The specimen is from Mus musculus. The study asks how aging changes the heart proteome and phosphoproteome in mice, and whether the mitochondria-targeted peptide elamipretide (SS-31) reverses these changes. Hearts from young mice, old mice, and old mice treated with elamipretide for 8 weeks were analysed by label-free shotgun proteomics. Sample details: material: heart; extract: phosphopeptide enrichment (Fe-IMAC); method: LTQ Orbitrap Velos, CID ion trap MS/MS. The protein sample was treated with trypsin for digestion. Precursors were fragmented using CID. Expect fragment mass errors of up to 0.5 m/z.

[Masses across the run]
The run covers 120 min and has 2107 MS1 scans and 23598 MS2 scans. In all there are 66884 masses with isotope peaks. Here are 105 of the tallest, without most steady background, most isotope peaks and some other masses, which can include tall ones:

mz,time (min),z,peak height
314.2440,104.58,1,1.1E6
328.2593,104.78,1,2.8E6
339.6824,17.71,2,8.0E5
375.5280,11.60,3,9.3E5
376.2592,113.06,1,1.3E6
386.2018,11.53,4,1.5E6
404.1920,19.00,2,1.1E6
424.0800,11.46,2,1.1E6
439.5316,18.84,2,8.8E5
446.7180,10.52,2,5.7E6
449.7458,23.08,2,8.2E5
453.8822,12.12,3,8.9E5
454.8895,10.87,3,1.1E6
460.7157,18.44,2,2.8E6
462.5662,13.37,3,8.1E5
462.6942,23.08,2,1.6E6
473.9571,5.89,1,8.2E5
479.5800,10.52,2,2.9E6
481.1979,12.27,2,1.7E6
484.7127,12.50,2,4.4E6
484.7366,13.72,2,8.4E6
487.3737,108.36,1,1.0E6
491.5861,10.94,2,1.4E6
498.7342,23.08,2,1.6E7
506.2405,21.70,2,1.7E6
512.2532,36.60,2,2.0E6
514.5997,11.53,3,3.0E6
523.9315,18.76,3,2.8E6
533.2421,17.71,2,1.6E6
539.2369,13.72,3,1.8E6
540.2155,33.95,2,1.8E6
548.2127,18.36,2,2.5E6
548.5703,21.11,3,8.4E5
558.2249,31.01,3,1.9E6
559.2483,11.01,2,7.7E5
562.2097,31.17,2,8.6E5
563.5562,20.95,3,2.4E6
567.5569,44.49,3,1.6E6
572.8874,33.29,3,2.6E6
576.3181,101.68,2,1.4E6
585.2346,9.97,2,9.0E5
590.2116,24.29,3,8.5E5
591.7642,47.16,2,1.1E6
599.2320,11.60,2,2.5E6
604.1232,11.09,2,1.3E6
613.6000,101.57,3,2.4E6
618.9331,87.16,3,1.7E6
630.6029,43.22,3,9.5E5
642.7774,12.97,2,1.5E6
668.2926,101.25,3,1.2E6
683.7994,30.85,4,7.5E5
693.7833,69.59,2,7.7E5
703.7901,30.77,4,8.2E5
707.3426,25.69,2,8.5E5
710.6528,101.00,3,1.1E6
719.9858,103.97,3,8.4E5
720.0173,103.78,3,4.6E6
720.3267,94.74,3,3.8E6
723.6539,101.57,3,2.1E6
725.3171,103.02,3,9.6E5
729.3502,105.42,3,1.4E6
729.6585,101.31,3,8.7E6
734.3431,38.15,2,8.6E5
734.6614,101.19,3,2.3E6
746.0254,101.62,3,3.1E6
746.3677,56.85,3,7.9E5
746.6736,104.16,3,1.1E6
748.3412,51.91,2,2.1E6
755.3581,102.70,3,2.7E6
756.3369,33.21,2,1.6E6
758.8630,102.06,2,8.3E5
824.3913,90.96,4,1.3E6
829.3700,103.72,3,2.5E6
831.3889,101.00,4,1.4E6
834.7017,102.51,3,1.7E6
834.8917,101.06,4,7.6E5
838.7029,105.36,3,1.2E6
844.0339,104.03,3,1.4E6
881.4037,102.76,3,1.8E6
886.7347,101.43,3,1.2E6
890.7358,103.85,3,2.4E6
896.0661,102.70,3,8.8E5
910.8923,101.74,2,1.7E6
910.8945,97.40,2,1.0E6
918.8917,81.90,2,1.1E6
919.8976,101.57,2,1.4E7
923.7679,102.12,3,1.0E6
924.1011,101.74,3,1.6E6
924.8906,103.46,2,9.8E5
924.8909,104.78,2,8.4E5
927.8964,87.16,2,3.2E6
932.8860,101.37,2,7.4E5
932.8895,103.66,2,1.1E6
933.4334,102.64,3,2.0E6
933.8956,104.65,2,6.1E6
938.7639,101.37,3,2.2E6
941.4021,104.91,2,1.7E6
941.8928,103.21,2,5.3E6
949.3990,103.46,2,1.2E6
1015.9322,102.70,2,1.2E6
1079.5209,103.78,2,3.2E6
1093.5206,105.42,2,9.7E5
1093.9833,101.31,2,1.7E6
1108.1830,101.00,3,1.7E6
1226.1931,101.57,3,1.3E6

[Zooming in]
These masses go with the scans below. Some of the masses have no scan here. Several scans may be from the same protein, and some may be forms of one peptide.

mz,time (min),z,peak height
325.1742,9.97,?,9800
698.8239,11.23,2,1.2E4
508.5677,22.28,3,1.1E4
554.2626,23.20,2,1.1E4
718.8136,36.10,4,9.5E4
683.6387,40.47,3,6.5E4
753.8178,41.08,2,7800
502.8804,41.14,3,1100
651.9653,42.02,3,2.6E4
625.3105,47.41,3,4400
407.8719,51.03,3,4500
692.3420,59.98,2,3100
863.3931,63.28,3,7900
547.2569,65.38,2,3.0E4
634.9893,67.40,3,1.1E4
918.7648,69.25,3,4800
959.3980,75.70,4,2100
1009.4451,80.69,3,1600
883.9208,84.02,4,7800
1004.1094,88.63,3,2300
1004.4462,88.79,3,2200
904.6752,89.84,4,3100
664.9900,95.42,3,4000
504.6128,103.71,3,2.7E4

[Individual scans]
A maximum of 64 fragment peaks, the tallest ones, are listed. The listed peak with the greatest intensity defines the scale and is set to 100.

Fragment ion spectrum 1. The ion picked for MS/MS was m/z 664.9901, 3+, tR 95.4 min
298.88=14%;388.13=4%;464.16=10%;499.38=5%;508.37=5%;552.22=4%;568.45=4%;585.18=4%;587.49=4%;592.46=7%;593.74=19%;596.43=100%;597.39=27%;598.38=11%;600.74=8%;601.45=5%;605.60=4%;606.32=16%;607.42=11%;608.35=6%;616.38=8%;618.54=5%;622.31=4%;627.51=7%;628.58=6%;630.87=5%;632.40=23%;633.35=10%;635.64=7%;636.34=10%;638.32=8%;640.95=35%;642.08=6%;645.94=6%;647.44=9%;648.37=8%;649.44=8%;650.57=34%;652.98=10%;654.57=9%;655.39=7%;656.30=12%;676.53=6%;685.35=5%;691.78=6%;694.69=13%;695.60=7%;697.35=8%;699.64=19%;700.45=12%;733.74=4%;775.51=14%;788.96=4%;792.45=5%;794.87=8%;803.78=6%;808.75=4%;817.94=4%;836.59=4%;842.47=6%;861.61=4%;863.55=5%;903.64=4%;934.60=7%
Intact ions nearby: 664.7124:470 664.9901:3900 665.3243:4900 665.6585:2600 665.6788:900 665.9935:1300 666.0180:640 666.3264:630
Call: AAS[Phospho]PAKPSS[Phospho]LDLVPNLPR
Match confidence: 0.50
Other possibilities: AAS[Phospho]PAKPS[Phospho]SLDLVPNLPR (0.35)
From: Synaptopodin (Synpo, Q8CC35)
Ions assigned under the best match:
y5++	298.88
y4	499.38
b6-H3PO4	508.37
y5	596.43
y5 isotope	597.39
b12-H3PO4++	600.74
b6	606.32
prec-H3PO4+++	632.40
b12-H2O++	640.95
b13-H3PO4++	650.57
y12++	694.69
b13++	699.64
y15++	842.47

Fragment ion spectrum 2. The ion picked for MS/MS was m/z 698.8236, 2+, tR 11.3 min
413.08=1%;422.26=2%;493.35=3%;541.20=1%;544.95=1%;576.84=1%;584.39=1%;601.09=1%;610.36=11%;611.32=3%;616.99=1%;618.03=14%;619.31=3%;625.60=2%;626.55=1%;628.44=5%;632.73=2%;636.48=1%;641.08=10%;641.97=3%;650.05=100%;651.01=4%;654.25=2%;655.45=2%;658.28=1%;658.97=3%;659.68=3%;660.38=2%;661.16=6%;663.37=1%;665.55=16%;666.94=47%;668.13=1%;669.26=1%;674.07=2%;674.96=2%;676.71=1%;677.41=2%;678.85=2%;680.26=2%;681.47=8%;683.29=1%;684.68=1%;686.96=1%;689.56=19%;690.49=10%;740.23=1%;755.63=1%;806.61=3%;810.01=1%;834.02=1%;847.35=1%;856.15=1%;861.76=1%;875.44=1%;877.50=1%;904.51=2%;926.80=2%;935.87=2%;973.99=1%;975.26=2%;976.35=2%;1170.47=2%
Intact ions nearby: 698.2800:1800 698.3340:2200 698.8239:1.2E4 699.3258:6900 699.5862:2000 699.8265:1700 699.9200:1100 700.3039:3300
Call: ARGQGAS[Phospho]PVAM[Oxidation]QK
Match confidence: 0.99
Other possibilities: none found
From: Vinculin (Vcl, Q64727)
Ions assigned:
y3	422.26
y4	493.35
b7-H3PO4	610.36
b7-H3PO4 isotope	611.32
prec-H3PO4++	650.05
y6	689.56
y6 isotope	690.49
b9-H3PO4	806.61
b9	904.51

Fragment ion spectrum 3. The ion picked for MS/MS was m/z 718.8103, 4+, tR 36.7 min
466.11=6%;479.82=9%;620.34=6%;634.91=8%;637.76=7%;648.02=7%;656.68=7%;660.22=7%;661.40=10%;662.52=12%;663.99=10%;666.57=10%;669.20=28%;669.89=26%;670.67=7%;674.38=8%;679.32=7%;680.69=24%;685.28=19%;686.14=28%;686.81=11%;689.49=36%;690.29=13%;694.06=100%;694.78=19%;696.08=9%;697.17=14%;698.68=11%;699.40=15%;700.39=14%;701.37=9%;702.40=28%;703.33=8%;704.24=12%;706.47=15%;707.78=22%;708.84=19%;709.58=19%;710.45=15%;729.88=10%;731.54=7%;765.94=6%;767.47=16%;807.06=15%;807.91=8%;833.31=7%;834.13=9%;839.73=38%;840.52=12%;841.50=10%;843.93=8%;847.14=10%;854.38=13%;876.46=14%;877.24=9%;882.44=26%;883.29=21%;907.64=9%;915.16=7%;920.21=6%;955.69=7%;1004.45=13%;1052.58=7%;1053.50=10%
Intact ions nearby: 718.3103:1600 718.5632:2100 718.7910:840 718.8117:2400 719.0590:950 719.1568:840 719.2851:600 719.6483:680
Call: no confident match

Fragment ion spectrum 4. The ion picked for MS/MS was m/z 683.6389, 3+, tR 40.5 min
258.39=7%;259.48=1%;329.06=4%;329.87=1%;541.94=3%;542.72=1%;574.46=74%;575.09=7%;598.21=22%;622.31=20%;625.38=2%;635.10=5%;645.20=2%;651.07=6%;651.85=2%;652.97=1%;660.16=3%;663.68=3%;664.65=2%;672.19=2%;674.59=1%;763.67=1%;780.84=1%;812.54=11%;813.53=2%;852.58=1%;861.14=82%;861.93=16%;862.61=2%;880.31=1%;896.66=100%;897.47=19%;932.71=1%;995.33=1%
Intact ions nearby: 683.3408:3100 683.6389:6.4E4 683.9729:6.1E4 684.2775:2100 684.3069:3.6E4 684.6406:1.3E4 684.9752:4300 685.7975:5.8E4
Call: AWAPPASSM[Oxidation]ADRS[Phospho]PQPQR
Match confidence: 0.50
Other possibilities: AWAPPAS[Phospho]SM[Oxidation]ADRSPQPQR (0.25); AWAPPASS[Phospho]M[Oxidation]ADRSPQPQR (0.15)
From: Synaptopodin (Synpo, Q8CC35)
Ions assigned under the best match:
b2	258.39
b3	329.06
y15+++	574.46
y16+++	598.21
y5	625.38
prec-H3PO4+++	651.07
y17+++	660.16
b13-H3PO4++	663.68
y14++	812.54
y15++	861.14
y16++	896.66

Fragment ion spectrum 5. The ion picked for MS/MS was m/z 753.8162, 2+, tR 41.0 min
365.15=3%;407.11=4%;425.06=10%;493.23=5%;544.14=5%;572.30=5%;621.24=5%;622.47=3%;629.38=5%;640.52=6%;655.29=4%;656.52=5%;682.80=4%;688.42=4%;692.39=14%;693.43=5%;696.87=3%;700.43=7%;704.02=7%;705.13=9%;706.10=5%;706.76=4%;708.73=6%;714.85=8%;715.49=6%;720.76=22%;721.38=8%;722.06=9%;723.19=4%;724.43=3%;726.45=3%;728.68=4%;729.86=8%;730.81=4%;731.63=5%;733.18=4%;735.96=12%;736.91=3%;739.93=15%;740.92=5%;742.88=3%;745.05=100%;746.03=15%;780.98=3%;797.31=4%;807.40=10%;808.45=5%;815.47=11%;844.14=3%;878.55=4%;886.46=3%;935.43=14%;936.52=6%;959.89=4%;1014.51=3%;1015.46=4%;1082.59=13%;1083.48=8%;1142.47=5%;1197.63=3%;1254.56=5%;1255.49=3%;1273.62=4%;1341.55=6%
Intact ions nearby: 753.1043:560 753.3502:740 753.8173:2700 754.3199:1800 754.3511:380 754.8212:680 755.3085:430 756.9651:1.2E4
Call: [Formyl]-HSGDFGADAQGAMSK
Match confidence: 0.85
Other possibilities: none found
From: Myoglobin (Mb, P04247)
Ions assigned:
y3	365.15
b4-H2O	407.11
b4	425.06
y5	493.23
b5	572.30
y6	621.24
b6	629.38
y7	692.39
y7 isotope	693.43
b7	700.43
prec-H2O++	745.05
b8-H2O	797.31
y8	807.40
y8 isotope	808.45
b8	815.47
y9	878.55
b9	886.46
y10	935.43
y10 isotope	936.52
b10	1014.51
y11	1082.59
y11 isotope	1083.48
b12	1142.47
y12	1197.63
y13	1254.56
b13	1273.62
y14	1341.55

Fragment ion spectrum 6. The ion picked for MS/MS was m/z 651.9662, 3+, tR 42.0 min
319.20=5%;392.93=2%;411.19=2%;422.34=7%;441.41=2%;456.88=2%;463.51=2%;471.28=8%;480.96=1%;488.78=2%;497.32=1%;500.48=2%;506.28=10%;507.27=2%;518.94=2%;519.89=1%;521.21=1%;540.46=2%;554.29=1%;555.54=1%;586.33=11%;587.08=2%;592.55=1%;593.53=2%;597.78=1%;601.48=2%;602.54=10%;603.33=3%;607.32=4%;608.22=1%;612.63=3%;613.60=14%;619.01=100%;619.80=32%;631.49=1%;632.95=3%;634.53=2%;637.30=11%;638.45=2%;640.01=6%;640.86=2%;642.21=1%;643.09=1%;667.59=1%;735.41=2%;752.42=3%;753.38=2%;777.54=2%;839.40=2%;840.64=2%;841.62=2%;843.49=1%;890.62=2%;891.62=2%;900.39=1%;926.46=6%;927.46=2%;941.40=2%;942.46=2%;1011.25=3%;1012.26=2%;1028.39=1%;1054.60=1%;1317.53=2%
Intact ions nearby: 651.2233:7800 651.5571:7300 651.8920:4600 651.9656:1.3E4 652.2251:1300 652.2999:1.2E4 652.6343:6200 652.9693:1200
Call: RQS[Phospho]SLTFQSSDPEHVR
Match confidence: 0.50
Other possibilities: RQSS[Phospho]LTFQSSDPEHVR (0.45)
From: Cordon-bleu protein-like 1 (Cobll1, Q3UMF0)
Ions assigned under the best match:
y5++	319.20
y10++	601.48
prec-H3PO4+++	619.01
y5	637.30
y5 isotope	638.45
y6	752.42
b6	753.38
y7	839.40
b15-H3PO4++	841.62
y8	926.46
y8 isotope	927.46
b11	1317.53

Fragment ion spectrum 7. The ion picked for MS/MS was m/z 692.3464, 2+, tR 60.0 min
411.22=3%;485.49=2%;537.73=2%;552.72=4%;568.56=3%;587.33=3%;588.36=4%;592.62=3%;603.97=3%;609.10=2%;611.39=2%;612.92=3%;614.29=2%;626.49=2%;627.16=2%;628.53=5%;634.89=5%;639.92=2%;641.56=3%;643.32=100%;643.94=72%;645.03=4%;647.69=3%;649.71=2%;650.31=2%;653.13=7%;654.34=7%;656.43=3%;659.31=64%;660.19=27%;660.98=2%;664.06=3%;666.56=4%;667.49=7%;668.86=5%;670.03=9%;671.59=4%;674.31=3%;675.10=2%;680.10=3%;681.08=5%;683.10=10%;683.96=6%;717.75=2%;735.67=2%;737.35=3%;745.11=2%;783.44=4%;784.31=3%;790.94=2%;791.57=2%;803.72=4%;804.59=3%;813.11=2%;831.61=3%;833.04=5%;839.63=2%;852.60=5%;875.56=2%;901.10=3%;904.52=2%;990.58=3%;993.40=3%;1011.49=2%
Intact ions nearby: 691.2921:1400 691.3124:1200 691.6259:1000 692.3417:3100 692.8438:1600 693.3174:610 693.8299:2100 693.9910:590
Call: S[Phospho]LLDASEEAIKK
Match confidence: 0.70
Other possibilities: none found
From: Vinculin (Vcl, Q64727), if the peptide is right
Ions assigned:
b4-H3PO4	411.22
y5	588.36
prec-H3PO4++	643.32
prec-H2O++	683.10
y8	875.56
y9	990.58
b10-H3PO4	1011.49

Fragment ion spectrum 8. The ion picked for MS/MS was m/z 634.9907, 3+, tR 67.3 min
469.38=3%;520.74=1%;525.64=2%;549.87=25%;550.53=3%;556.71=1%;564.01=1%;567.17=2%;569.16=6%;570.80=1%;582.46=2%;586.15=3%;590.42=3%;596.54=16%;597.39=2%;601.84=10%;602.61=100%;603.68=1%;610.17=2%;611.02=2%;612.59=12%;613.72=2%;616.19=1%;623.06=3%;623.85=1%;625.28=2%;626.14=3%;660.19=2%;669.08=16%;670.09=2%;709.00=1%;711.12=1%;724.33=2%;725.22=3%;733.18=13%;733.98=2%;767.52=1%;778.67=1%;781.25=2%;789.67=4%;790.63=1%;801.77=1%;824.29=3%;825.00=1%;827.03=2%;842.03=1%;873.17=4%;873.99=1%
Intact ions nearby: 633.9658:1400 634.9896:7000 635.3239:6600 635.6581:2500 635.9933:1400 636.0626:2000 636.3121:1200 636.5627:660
Call: TGS[Phospho]LQLSSTSIGTSSLKR
Match confidence: 0.70
Other possibilities: T[Phospho]GSLQLSSTSIGTSSLKR (0.20)
From: Cordon-bleu protein-like 1 (Cobll1, Q3UMF0)
Ions assigned under the best match:
y16-H3PO4+++	549.87
b5	567.17
y5	590.42
prec-H3PO4+++	602.61
y12++	612.59
y13++	669.08
y14++	733.18
y15++	789.67
y16++	873.17

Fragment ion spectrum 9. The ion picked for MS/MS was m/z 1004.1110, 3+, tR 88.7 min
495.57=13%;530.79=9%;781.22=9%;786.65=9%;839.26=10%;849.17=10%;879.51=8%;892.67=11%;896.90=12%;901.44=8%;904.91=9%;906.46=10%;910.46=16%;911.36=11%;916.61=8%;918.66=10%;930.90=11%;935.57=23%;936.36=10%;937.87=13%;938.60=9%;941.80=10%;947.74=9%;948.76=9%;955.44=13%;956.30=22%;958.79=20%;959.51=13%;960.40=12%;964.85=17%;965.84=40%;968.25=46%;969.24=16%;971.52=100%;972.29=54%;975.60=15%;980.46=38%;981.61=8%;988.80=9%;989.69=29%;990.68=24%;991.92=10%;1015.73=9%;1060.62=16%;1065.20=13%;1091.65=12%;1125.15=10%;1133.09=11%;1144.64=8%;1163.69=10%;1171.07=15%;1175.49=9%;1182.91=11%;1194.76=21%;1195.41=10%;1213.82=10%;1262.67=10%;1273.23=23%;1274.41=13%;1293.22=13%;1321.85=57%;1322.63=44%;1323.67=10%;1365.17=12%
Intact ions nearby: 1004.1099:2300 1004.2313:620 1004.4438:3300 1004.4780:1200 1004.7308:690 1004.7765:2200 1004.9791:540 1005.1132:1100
Call: APLSPGVTTTLT[Phospho]DDEDAADAPGTFSMGHR
Match confidence: 0.55
Other possibilities: APLSPGVTT[Phospho]TLTDDEDAADAPGTFSMGHR (0.10); APLSPGVTTT[Phospho]LTDDEDAADAPGTFSMGHR (0.10); APLSPGVT[Phospho]TTLTDDEDAADAPGTFSMGHR (0.10)
From: Coiled-coil domain-containing protein 9B (Ccdc9b, A3KGF9)
Ions assigned under the best match:
b18++	918.66
prec-H3PO4+++	971.52
y28+++	980.46
y10	1060.62
y21++	1144.64
b24-H3PO4++	1163.69
y11	1175.49
y25++ or b26++	1321.85
y26++	1365.17

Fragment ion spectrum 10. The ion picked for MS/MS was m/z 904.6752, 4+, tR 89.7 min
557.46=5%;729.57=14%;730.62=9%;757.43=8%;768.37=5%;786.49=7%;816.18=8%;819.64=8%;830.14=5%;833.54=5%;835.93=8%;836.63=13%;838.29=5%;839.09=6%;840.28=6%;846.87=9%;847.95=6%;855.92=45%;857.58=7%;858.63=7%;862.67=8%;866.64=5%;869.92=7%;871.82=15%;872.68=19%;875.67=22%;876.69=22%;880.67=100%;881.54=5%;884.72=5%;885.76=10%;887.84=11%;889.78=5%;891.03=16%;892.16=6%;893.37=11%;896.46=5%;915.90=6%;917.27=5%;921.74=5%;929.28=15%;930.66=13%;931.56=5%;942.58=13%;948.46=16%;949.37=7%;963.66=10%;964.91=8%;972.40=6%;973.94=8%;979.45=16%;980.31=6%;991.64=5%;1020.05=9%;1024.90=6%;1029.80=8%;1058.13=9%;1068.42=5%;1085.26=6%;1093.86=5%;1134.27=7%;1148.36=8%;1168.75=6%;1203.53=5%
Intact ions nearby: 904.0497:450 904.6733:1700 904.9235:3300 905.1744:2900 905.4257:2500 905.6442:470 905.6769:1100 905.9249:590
Call: VAEFNNVTPLSEEEVTSVKDM[Oxidation]S[Phospho]PSAETEAPLAK
Match confidence: 0.80
Other possibilities: VAEFNNVTPLSEEEVTSVKDM[Oxidation]SPS[Phospho]AETEAPLAK (0.05)
From: Microtubule-associated protein 4 (Map4, P27546)
Ions assigned under the best match:
y7	729.57
b7-NH3	757.43
b8-H2O	857.58
b16-H2O++	871.82
b8	875.67
y16++	885.76
y17++	929.28
y18-H3PO4++	930.66
y26+++	948.46
y18++	979.45
y20++	1093.86
b21++	1168.75

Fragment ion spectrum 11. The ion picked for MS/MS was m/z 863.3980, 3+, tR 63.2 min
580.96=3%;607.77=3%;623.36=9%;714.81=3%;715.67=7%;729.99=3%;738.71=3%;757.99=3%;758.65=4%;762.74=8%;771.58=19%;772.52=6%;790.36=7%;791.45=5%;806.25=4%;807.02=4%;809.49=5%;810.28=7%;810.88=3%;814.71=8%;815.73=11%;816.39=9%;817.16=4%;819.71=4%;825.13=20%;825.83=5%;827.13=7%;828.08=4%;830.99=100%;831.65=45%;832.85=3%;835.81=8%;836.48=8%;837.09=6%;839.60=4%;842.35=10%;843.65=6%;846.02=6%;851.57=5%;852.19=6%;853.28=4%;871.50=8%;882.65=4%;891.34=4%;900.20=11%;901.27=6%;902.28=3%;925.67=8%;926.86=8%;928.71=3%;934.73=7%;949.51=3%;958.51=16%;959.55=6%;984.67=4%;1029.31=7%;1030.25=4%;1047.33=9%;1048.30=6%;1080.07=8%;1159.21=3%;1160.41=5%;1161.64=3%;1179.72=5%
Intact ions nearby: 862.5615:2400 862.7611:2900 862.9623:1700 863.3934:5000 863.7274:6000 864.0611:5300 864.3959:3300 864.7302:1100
Call: TARPFGIQSPGTSQIEQS[Phospho]PM[Oxidation]M[Oxidation]GR
Match confidence: 0.90
Other possibilities: none found
From: Synaptopodin (Synpo, Q8CC35)
Ions assigned:
y5	623.36
b15++	771.58
y6	790.36
y6 isotope	791.45
y14++	815.73
prec-H3PO4+++	830.99
b16++	835.81
b8	871.50
b17++	900.20
b18-H3PO4++	934.73
b9	958.51
y8	1047.33
y8 isotope	1048.30
y9	1160.41

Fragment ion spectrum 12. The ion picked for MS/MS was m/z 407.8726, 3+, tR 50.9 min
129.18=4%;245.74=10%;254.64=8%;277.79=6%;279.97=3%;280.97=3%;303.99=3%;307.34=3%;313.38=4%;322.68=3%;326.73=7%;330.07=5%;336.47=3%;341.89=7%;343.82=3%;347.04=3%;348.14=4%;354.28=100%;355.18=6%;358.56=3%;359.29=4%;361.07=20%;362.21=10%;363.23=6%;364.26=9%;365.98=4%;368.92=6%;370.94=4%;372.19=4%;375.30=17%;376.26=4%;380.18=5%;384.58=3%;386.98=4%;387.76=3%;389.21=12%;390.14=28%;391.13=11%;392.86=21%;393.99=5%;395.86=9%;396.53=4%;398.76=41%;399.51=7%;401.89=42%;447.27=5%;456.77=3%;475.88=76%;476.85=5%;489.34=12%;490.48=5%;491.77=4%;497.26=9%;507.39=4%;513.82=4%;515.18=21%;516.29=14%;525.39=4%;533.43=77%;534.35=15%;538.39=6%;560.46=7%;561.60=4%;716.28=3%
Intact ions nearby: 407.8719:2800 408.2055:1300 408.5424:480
Call: [Formyl]-KDGADFAKWR
Match confidence: 0.85
Other possibilities: none found
From: Fructose-bisphosphate aldolase A (Aldoa, P05064) (or a close relative)
Ions assigned:
y5++	354.28
y2	361.07
prec-H2O+++	401.89
y8++	475.88
y3	489.34
y3 isotope	490.48
b5-H2O	497.26
b5	515.18
y9++	533.43
y4	560.46

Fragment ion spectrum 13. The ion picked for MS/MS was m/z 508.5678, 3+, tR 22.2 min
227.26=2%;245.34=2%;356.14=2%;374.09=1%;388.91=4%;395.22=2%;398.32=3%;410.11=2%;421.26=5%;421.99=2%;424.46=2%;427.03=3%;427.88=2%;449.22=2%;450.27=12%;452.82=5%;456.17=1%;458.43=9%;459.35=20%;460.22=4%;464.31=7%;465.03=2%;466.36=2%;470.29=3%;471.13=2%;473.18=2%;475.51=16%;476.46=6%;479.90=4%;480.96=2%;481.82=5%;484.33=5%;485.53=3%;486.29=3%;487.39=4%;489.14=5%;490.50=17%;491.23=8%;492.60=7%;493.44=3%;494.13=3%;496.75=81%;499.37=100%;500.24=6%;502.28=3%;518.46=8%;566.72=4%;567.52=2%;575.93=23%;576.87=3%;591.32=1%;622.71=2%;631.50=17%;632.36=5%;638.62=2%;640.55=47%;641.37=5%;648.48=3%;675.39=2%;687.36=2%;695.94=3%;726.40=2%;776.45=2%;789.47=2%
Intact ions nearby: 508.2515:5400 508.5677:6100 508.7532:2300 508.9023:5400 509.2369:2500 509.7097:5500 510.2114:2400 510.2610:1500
Call: [Formyl]-SEEDMKGSEDLKK
Match confidence: 0.85
Other possibilities: none found
From: Myoglobin (Mb, P04247)
Ions assigned:
y7++	388.91
y8++	452.82
b4	489.14
y9++	518.46
y10++	575.93
y11-H2O++	631.50
y11++	640.55

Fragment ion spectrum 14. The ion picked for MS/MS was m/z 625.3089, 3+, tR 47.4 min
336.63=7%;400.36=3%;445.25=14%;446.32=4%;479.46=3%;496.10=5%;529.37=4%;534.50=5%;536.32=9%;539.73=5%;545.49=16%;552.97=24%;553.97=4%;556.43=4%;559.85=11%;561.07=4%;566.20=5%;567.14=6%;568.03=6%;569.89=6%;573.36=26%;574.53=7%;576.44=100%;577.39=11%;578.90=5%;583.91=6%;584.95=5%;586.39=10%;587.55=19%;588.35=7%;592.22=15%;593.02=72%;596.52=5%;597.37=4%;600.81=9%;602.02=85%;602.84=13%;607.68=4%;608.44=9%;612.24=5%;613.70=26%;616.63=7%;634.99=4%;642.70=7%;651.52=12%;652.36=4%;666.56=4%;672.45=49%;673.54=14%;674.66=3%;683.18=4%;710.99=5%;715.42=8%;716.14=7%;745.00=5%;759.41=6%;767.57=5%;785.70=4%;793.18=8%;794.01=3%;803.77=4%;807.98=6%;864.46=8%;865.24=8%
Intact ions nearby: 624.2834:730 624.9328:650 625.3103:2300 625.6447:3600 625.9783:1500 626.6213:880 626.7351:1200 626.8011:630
Call: ARDSPPPS[Phospho]SNIVQGQIK
Match confidence: 0.55
Other possibilities: ARDSPPPSS[Phospho]NIVQGQIK (0.25); ARDS[Phospho]PPPSSNIVQGQIK (0.15)
From: WD repeat-containing protein 7 (Wdr7, Q920I9)
Ions assigned under the best match:
y4	445.25
y4 isotope	446.32
b10-H2O++	536.32
b10++	545.49
b11-H3PO4++	552.97
y5	573.36
y5 isotope	574.53
prec-H3PO4+++	593.02
b11++	602.02
b12++	651.52
b13-H3PO4++	666.56
y6	672.45
y6 isotope	673.54
b13++	715.42
b16++	864.46

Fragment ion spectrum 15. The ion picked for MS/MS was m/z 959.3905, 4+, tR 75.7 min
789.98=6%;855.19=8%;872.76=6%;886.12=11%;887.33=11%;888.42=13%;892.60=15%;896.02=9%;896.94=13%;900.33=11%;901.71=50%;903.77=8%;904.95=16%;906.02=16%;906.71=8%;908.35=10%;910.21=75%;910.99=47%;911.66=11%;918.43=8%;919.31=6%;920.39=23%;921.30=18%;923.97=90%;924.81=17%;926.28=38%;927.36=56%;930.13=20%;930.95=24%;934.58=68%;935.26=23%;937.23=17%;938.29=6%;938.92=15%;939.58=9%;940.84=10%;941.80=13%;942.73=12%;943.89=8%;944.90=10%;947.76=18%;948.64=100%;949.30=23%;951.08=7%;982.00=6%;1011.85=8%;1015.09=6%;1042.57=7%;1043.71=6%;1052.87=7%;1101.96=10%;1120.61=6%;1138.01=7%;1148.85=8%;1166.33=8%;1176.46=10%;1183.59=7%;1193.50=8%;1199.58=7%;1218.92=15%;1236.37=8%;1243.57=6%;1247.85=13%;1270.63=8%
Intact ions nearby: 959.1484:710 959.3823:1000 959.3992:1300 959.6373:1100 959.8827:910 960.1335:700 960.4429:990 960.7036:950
Call: unassigned

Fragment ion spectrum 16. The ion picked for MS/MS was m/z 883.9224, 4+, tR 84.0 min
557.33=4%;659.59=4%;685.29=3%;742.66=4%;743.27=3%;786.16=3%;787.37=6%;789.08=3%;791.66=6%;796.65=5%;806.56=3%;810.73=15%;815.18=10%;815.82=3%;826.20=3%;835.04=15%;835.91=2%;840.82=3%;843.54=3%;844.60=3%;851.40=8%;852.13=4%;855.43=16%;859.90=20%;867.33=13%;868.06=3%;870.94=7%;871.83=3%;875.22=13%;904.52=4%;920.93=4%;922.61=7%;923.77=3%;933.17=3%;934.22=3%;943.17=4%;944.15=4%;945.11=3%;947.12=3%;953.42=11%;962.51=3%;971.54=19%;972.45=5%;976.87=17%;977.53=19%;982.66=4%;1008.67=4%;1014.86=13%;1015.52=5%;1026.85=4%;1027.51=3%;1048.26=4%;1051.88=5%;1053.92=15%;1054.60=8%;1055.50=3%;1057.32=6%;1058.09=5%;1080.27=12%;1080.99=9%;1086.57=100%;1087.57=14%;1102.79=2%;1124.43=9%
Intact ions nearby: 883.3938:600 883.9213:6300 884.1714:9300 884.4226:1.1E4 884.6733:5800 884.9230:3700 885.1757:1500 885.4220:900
Call: YLSQLAEEGLKETEGTDSPS[Phospho]PERGGIGPHLER
Match confidence: 0.70
Other possibilities: YLSQLAEEGLKETEGTDS[Phospho]PSPERGGIGPHLER (0.15)
From: RNA-binding protein 20 (Rbm20, Q3UQS8)
Ions assigned under the best match:
y22+++	810.73
y15++	835.04
prec-H3PO4++++	859.90
y26+++	953.42
y18++	971.54
b18++ or y27+++	976.87
y28+++	1014.86

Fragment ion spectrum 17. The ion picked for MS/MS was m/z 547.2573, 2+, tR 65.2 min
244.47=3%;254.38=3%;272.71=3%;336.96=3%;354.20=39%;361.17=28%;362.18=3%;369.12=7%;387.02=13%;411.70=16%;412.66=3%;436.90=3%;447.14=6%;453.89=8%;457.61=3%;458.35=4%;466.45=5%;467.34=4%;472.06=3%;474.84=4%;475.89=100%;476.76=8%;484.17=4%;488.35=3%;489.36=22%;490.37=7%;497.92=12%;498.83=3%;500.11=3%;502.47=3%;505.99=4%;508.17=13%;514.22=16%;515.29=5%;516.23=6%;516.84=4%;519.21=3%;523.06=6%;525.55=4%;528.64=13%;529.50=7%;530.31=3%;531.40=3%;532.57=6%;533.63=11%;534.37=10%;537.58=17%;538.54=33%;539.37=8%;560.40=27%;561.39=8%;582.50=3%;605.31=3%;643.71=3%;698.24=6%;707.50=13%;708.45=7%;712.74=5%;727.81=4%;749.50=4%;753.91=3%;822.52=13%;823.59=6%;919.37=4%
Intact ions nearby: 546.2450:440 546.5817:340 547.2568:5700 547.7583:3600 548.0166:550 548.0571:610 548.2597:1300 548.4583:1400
Against scan 12, this peptide measures about 128.10 Da lighter. Recurring here: scan 12's y2, y3, y4, y5++ and y8++.
Call: [Formyl]-DGADFAKWR
Match confidence: 0.85
Other possibilities: none found
From: Fructose-bisphosphate aldolase A (Aldoa, P05064) (or a close relative)
Ions assigned:
y5++	354.20
y2	361.17
y2 isotope	362.18
b4-H2O	369.12
y6++	411.70
y8++	475.89
y3	489.36
y3 isotope	490.37
b5-H2O	516.23
b5	534.37
prec-H2O++	538.54
y4	560.40
y4 isotope	561.39
b6	605.31
y5	707.50
y5 isotope	708.45
y6	822.52
y6 isotope	823.59
b8	919.37

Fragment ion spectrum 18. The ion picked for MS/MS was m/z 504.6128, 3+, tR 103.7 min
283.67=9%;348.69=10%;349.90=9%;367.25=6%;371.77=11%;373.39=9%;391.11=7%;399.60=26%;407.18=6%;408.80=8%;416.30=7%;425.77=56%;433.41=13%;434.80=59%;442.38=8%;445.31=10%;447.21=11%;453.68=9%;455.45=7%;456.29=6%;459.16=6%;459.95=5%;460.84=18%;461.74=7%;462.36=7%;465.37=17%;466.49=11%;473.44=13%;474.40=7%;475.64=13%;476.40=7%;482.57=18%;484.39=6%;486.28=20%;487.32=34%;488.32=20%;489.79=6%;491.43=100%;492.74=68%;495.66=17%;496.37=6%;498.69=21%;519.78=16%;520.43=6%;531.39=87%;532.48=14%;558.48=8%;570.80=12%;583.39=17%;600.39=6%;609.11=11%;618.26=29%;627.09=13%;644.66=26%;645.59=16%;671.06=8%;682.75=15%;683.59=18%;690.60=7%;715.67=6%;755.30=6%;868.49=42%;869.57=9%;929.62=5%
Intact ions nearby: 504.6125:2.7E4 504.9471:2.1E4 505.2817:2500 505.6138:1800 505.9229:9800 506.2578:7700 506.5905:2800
Call: [Formyl]-HGC[Carbamidomethyl]TVLTALGTILK
Match confidence: 0.85
Other possibilities: none found
From: Myoglobin (Mb, P04247)
Ions assigned:
b6++	348.69
y3	373.39
b7++	399.60
y8++	408.80
b8-H2O++	425.77
b8++	434.80
y9++	465.37
b9-H2O++	482.57
b4	484.39
b9++	491.43
b10++	519.78
y5	531.39
y5 isotope	532.48
b5	583.39
b12++	627.09
y6	644.66
b13++	683.59
y7	715.67
b8	868.49
b8 isotope	869.57
y9	929.62

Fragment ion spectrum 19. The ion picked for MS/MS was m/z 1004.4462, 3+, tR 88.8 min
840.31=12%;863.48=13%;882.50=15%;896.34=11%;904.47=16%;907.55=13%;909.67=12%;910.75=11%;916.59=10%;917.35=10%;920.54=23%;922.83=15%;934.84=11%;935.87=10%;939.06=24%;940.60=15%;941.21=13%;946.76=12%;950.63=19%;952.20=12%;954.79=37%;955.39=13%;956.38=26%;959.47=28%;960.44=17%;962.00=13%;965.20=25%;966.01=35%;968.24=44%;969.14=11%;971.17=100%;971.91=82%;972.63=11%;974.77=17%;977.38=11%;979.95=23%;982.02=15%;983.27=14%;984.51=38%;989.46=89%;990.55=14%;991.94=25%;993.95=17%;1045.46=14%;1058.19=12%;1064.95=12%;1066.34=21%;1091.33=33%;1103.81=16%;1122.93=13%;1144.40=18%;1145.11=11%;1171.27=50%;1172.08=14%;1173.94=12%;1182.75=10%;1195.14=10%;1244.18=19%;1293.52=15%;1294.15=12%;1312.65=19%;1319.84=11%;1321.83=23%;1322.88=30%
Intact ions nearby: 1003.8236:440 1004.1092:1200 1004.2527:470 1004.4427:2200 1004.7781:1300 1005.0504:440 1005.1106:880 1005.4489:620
Call: APLS[Phospho]PGVTTTLTDDEDAADAPGTFSMGHR isolated at M+1
Match confidence: 0.20
Other possibilities: APLSPGVTT[Phospho]TLTDDEDAADAPGTFSMGHR isolated at M+1 (0.15); APLSPGVTTT[Phospho]LTDDEDAADAPGTFSMGHR isolated at M+1 (0.10); APLSPGVT[Phospho]TTLTDDEDAADAPGTFSMGHR isolated at M+1 (0.10)
From: Coiled-coil domain-containing protein 9B (Ccdc9b, A3KGF9), if the peptide is right
Ions assigned under the best match:
y17++	896.34
b9	904.47
b10-H3PO4	907.55
prec-H3PO4+++	971.91
y9	989.46
y9 isotope	990.55
b26++	1321.83

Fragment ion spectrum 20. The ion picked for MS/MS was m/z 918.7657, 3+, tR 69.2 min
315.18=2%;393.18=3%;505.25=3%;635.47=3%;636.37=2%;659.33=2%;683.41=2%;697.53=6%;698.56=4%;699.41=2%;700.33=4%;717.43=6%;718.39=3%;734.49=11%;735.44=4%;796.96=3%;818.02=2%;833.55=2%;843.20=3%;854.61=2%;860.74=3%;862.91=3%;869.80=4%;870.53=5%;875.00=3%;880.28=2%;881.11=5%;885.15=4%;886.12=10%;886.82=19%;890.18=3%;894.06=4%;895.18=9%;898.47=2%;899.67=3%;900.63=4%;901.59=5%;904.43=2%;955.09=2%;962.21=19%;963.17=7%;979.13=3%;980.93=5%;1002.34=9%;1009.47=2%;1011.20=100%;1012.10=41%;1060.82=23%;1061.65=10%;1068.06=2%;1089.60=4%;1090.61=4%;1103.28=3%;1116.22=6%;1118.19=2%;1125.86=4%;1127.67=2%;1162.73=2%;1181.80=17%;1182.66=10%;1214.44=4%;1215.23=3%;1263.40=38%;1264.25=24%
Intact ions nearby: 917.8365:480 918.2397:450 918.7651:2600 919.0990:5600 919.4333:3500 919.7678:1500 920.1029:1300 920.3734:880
Call: TQYNQVPSEDFERAPQS[Phospho]PTLAPAK
Match confidence: 0.95
Other possibilities: none found
From: Coxsackievirus and adenovirus receptor homolog (Cxadr, P97792)
Ions assigned:
y3	315.18
b3	393.18
b5	635.47
y7	697.53
b6	734.49
b6 isotope	735.44
y14++	796.96
b14++	833.55
y15++	854.61
prec-H3PO4+++	886.12
y18-H3PO4++	962.21
y18-H2O++	1002.34
y18++	1011.20
y19++	1060.82
y10	1089.60
b10	1162.73
y21++	1181.80
y22++	1263.40

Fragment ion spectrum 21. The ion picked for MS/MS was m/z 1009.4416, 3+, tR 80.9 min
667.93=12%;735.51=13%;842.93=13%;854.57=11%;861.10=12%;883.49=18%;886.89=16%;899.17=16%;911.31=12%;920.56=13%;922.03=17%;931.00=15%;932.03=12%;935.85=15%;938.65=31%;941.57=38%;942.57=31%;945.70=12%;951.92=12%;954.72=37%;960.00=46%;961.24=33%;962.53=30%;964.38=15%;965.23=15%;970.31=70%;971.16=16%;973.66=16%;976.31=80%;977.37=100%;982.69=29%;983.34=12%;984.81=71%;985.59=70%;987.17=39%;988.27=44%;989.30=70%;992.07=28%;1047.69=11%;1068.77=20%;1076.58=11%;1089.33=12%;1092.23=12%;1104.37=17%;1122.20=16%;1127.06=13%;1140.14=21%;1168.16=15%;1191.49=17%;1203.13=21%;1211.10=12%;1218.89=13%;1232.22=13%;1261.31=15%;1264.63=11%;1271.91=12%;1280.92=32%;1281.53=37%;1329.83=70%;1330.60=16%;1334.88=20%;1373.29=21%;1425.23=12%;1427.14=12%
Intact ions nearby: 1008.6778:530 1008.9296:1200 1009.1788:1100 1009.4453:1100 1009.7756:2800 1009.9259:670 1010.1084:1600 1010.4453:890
Call: APLSPGVT[Phospho]TTLTDDEDAADAPGTFSM[Oxidation]GHR
Match confidence: 0.25
Other possibilities: APLSPGVTTTLTDDEDAADAPGTFS[Phospho]M[Oxidation]GHR (0.20); APLSPGVTT[Phospho]TLTDDEDAADAPGTFSM[Oxidation]GHR (0.15); APLSPGVTTT[Phospho]LTDDEDAADAPGTFSM[Oxidation]GHR (0.10)
From: Coiled-coil domain-containing protein 9B (Ccdc9b, A3KGF9), if the peptide is right
Ions assigned under the best match:
y18++	954.72
b20-H3PO4++	962.53
b19++	976.31
y10	1076.58
y11	1191.49
y22++	1203.13
y24-H3PO4++	1232.22
y24++ or b26-H3PO4++	1280.92
y25++ or b26++	1329.83
y26++	1373.29

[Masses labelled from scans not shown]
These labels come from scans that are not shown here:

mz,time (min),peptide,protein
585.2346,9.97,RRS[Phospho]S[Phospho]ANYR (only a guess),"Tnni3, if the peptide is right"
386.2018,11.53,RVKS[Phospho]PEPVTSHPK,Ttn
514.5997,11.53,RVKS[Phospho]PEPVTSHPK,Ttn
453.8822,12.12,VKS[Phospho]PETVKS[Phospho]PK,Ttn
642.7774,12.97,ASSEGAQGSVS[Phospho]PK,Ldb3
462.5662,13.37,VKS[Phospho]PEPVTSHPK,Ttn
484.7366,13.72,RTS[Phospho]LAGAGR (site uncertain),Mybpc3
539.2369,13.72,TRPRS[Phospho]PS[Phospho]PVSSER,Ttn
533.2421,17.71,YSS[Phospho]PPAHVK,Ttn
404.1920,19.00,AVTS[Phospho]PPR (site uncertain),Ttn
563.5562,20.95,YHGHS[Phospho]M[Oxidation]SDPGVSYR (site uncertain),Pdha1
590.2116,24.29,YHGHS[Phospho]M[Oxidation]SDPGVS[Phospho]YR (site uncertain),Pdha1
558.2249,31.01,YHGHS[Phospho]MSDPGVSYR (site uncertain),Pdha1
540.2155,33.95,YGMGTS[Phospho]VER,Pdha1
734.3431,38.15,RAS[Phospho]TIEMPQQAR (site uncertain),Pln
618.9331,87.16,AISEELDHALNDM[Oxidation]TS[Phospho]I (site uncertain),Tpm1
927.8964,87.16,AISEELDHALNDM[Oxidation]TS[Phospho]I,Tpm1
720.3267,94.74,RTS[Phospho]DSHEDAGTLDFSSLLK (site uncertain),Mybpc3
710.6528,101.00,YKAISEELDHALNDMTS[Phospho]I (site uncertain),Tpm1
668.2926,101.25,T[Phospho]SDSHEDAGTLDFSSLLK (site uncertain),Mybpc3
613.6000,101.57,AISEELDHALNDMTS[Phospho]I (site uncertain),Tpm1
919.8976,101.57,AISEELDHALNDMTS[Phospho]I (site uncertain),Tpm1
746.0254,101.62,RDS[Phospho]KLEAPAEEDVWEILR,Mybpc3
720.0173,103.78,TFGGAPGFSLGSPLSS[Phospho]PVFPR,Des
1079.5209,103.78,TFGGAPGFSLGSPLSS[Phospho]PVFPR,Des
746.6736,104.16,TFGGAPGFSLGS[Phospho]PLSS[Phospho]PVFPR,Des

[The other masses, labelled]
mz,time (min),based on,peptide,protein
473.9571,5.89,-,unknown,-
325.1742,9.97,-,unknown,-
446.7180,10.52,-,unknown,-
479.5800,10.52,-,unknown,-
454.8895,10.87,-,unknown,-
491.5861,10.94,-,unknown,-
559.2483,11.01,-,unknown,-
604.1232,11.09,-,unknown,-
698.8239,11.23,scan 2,ARGQGAS[Phospho]PVAM[Oxidation]QK,Vcl
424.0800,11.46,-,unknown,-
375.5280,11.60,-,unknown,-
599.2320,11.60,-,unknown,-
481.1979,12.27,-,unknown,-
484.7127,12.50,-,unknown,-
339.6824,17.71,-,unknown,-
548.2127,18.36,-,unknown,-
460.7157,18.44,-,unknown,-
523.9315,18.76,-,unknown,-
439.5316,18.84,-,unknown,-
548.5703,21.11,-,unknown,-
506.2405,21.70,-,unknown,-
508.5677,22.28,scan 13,[Formyl]-SEEDMKGSEDLKK,Mb
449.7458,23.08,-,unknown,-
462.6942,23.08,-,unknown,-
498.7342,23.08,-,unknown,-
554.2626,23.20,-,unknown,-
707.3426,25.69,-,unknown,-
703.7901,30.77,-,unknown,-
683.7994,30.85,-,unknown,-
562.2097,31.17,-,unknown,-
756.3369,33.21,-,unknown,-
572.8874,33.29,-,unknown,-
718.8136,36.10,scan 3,unknown,-
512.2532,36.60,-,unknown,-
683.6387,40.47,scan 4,AWAPPASSM[Oxidation]ADRS[Phospho]PQPQR (site uncertain),Synpo
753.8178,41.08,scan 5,[Formyl]-HSGDFGADAQGAMSK,Mb
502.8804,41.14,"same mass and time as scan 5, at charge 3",[Formyl]-HSGDFGADAQGAMSK,Mb
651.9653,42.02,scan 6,RQS[Phospho]SLTFQSSDPEHVR (site uncertain),Cobll1
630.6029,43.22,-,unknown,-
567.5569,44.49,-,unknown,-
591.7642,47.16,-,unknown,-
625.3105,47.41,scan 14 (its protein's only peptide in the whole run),ARDSPPPS[Phospho]SNIVQGQIK (site uncertain),Wdr7 (rests on one peptide)
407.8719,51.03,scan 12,[Formyl]-KDGADFAKWR,Aldoa (or a close relative)
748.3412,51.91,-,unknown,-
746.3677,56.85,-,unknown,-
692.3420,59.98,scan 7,S[Phospho]LLDASEEAIKK (uncertain),"Vcl, if the peptide is right"
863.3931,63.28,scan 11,TARPFGIQSPGTSQIEQS[Phospho]PM[Oxidation]M[Oxidation]GR,Synpo
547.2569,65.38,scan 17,[Formyl]-DGADFAKWR,Aldoa (or a close relative)
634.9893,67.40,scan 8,TGS[Phospho]LQLSSTSIGTSSLKR (site uncertain),Cobll1
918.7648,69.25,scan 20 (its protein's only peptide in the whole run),TQYNQVPSEDFERAPQS[Phospho]PTLAPAK,Cxadr (rests on one peptide)
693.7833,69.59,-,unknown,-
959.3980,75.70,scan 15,unknown,-
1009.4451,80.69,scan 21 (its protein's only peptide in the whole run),APLSPGVT[Phospho]TTLTDDEDAADAPGTFSM[Oxidation]GHR (only a guess),"Ccdc9b, if the peptide is right (rests on one peptide)"
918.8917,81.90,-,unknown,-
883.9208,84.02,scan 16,YLSQLAEEGLKETEGTDSPS[Phospho]PERGGIGPHLER (site uncertain),Rbm20
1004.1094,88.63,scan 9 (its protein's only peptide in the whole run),APLSPGVTTTLT[Phospho]DDEDAADAPGTFSMGHR (site uncertain),Ccdc9b (rests on one peptide)
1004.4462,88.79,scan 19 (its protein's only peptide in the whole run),APLS[Phospho]PGVTTTLTDDEDAADAPGTFSMGHR isolated at M+1 (only a guess),"Ccdc9b, if the peptide is right (rests on one peptide)"
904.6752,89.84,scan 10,VAEFNNVTPLSEEEVTSVKDM[Oxidation]S[Phospho]PSAETEAPLAK (site uncertain),Map4
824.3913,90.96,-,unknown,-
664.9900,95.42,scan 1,AAS[Phospho]PAKPSS[Phospho]LDLVPNLPR (site uncertain),Synpo
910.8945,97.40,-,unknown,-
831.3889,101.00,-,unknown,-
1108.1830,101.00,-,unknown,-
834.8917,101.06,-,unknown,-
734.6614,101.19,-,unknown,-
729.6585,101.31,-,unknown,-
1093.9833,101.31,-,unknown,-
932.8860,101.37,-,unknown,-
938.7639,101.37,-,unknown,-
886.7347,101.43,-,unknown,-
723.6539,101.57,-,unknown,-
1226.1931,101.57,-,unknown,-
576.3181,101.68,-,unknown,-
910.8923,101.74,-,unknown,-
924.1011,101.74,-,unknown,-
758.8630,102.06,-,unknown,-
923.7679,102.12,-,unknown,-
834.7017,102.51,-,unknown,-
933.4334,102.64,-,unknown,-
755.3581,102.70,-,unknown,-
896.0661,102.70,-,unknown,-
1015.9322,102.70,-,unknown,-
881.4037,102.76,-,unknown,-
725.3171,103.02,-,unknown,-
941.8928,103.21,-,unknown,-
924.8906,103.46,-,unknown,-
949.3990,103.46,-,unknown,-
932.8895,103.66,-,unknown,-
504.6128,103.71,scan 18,[Formyl]-HGC[Carbamidomethyl]TVLTALGTILK,Mb
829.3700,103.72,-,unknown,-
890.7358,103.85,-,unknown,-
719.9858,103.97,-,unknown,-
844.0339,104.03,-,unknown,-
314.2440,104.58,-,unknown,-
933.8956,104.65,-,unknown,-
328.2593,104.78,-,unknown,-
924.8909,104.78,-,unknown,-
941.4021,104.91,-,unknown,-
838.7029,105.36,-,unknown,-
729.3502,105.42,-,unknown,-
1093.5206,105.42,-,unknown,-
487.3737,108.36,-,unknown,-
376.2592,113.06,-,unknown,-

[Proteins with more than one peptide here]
- Scans 1, 4 and 11: 3 peptides of Synaptopodin (Synpo, Q8CC35). These scans cover residues 471-493, 500-517 and 831-848 of its 929 residues.
- Scans 5, 13 and 18: 3 peptides of Myoglobin (Mb, P04247). These scans cover residues 52-78 and 120-134 of its 154 residues.
- Scans 6 and 8: 2 peptides of Cordon-bleu protein-like 1 (Cobll1, Q3UMF0). These scans cover residues 382-399 and 1212-1227 of its 1273 residues.
- Scans 12 and 17: 2 peptides of Fructose-bisphosphate aldolase A (Aldoa, P05064). These scans cover residues 140-149 of its 364 residues. Each could also come from a close relative.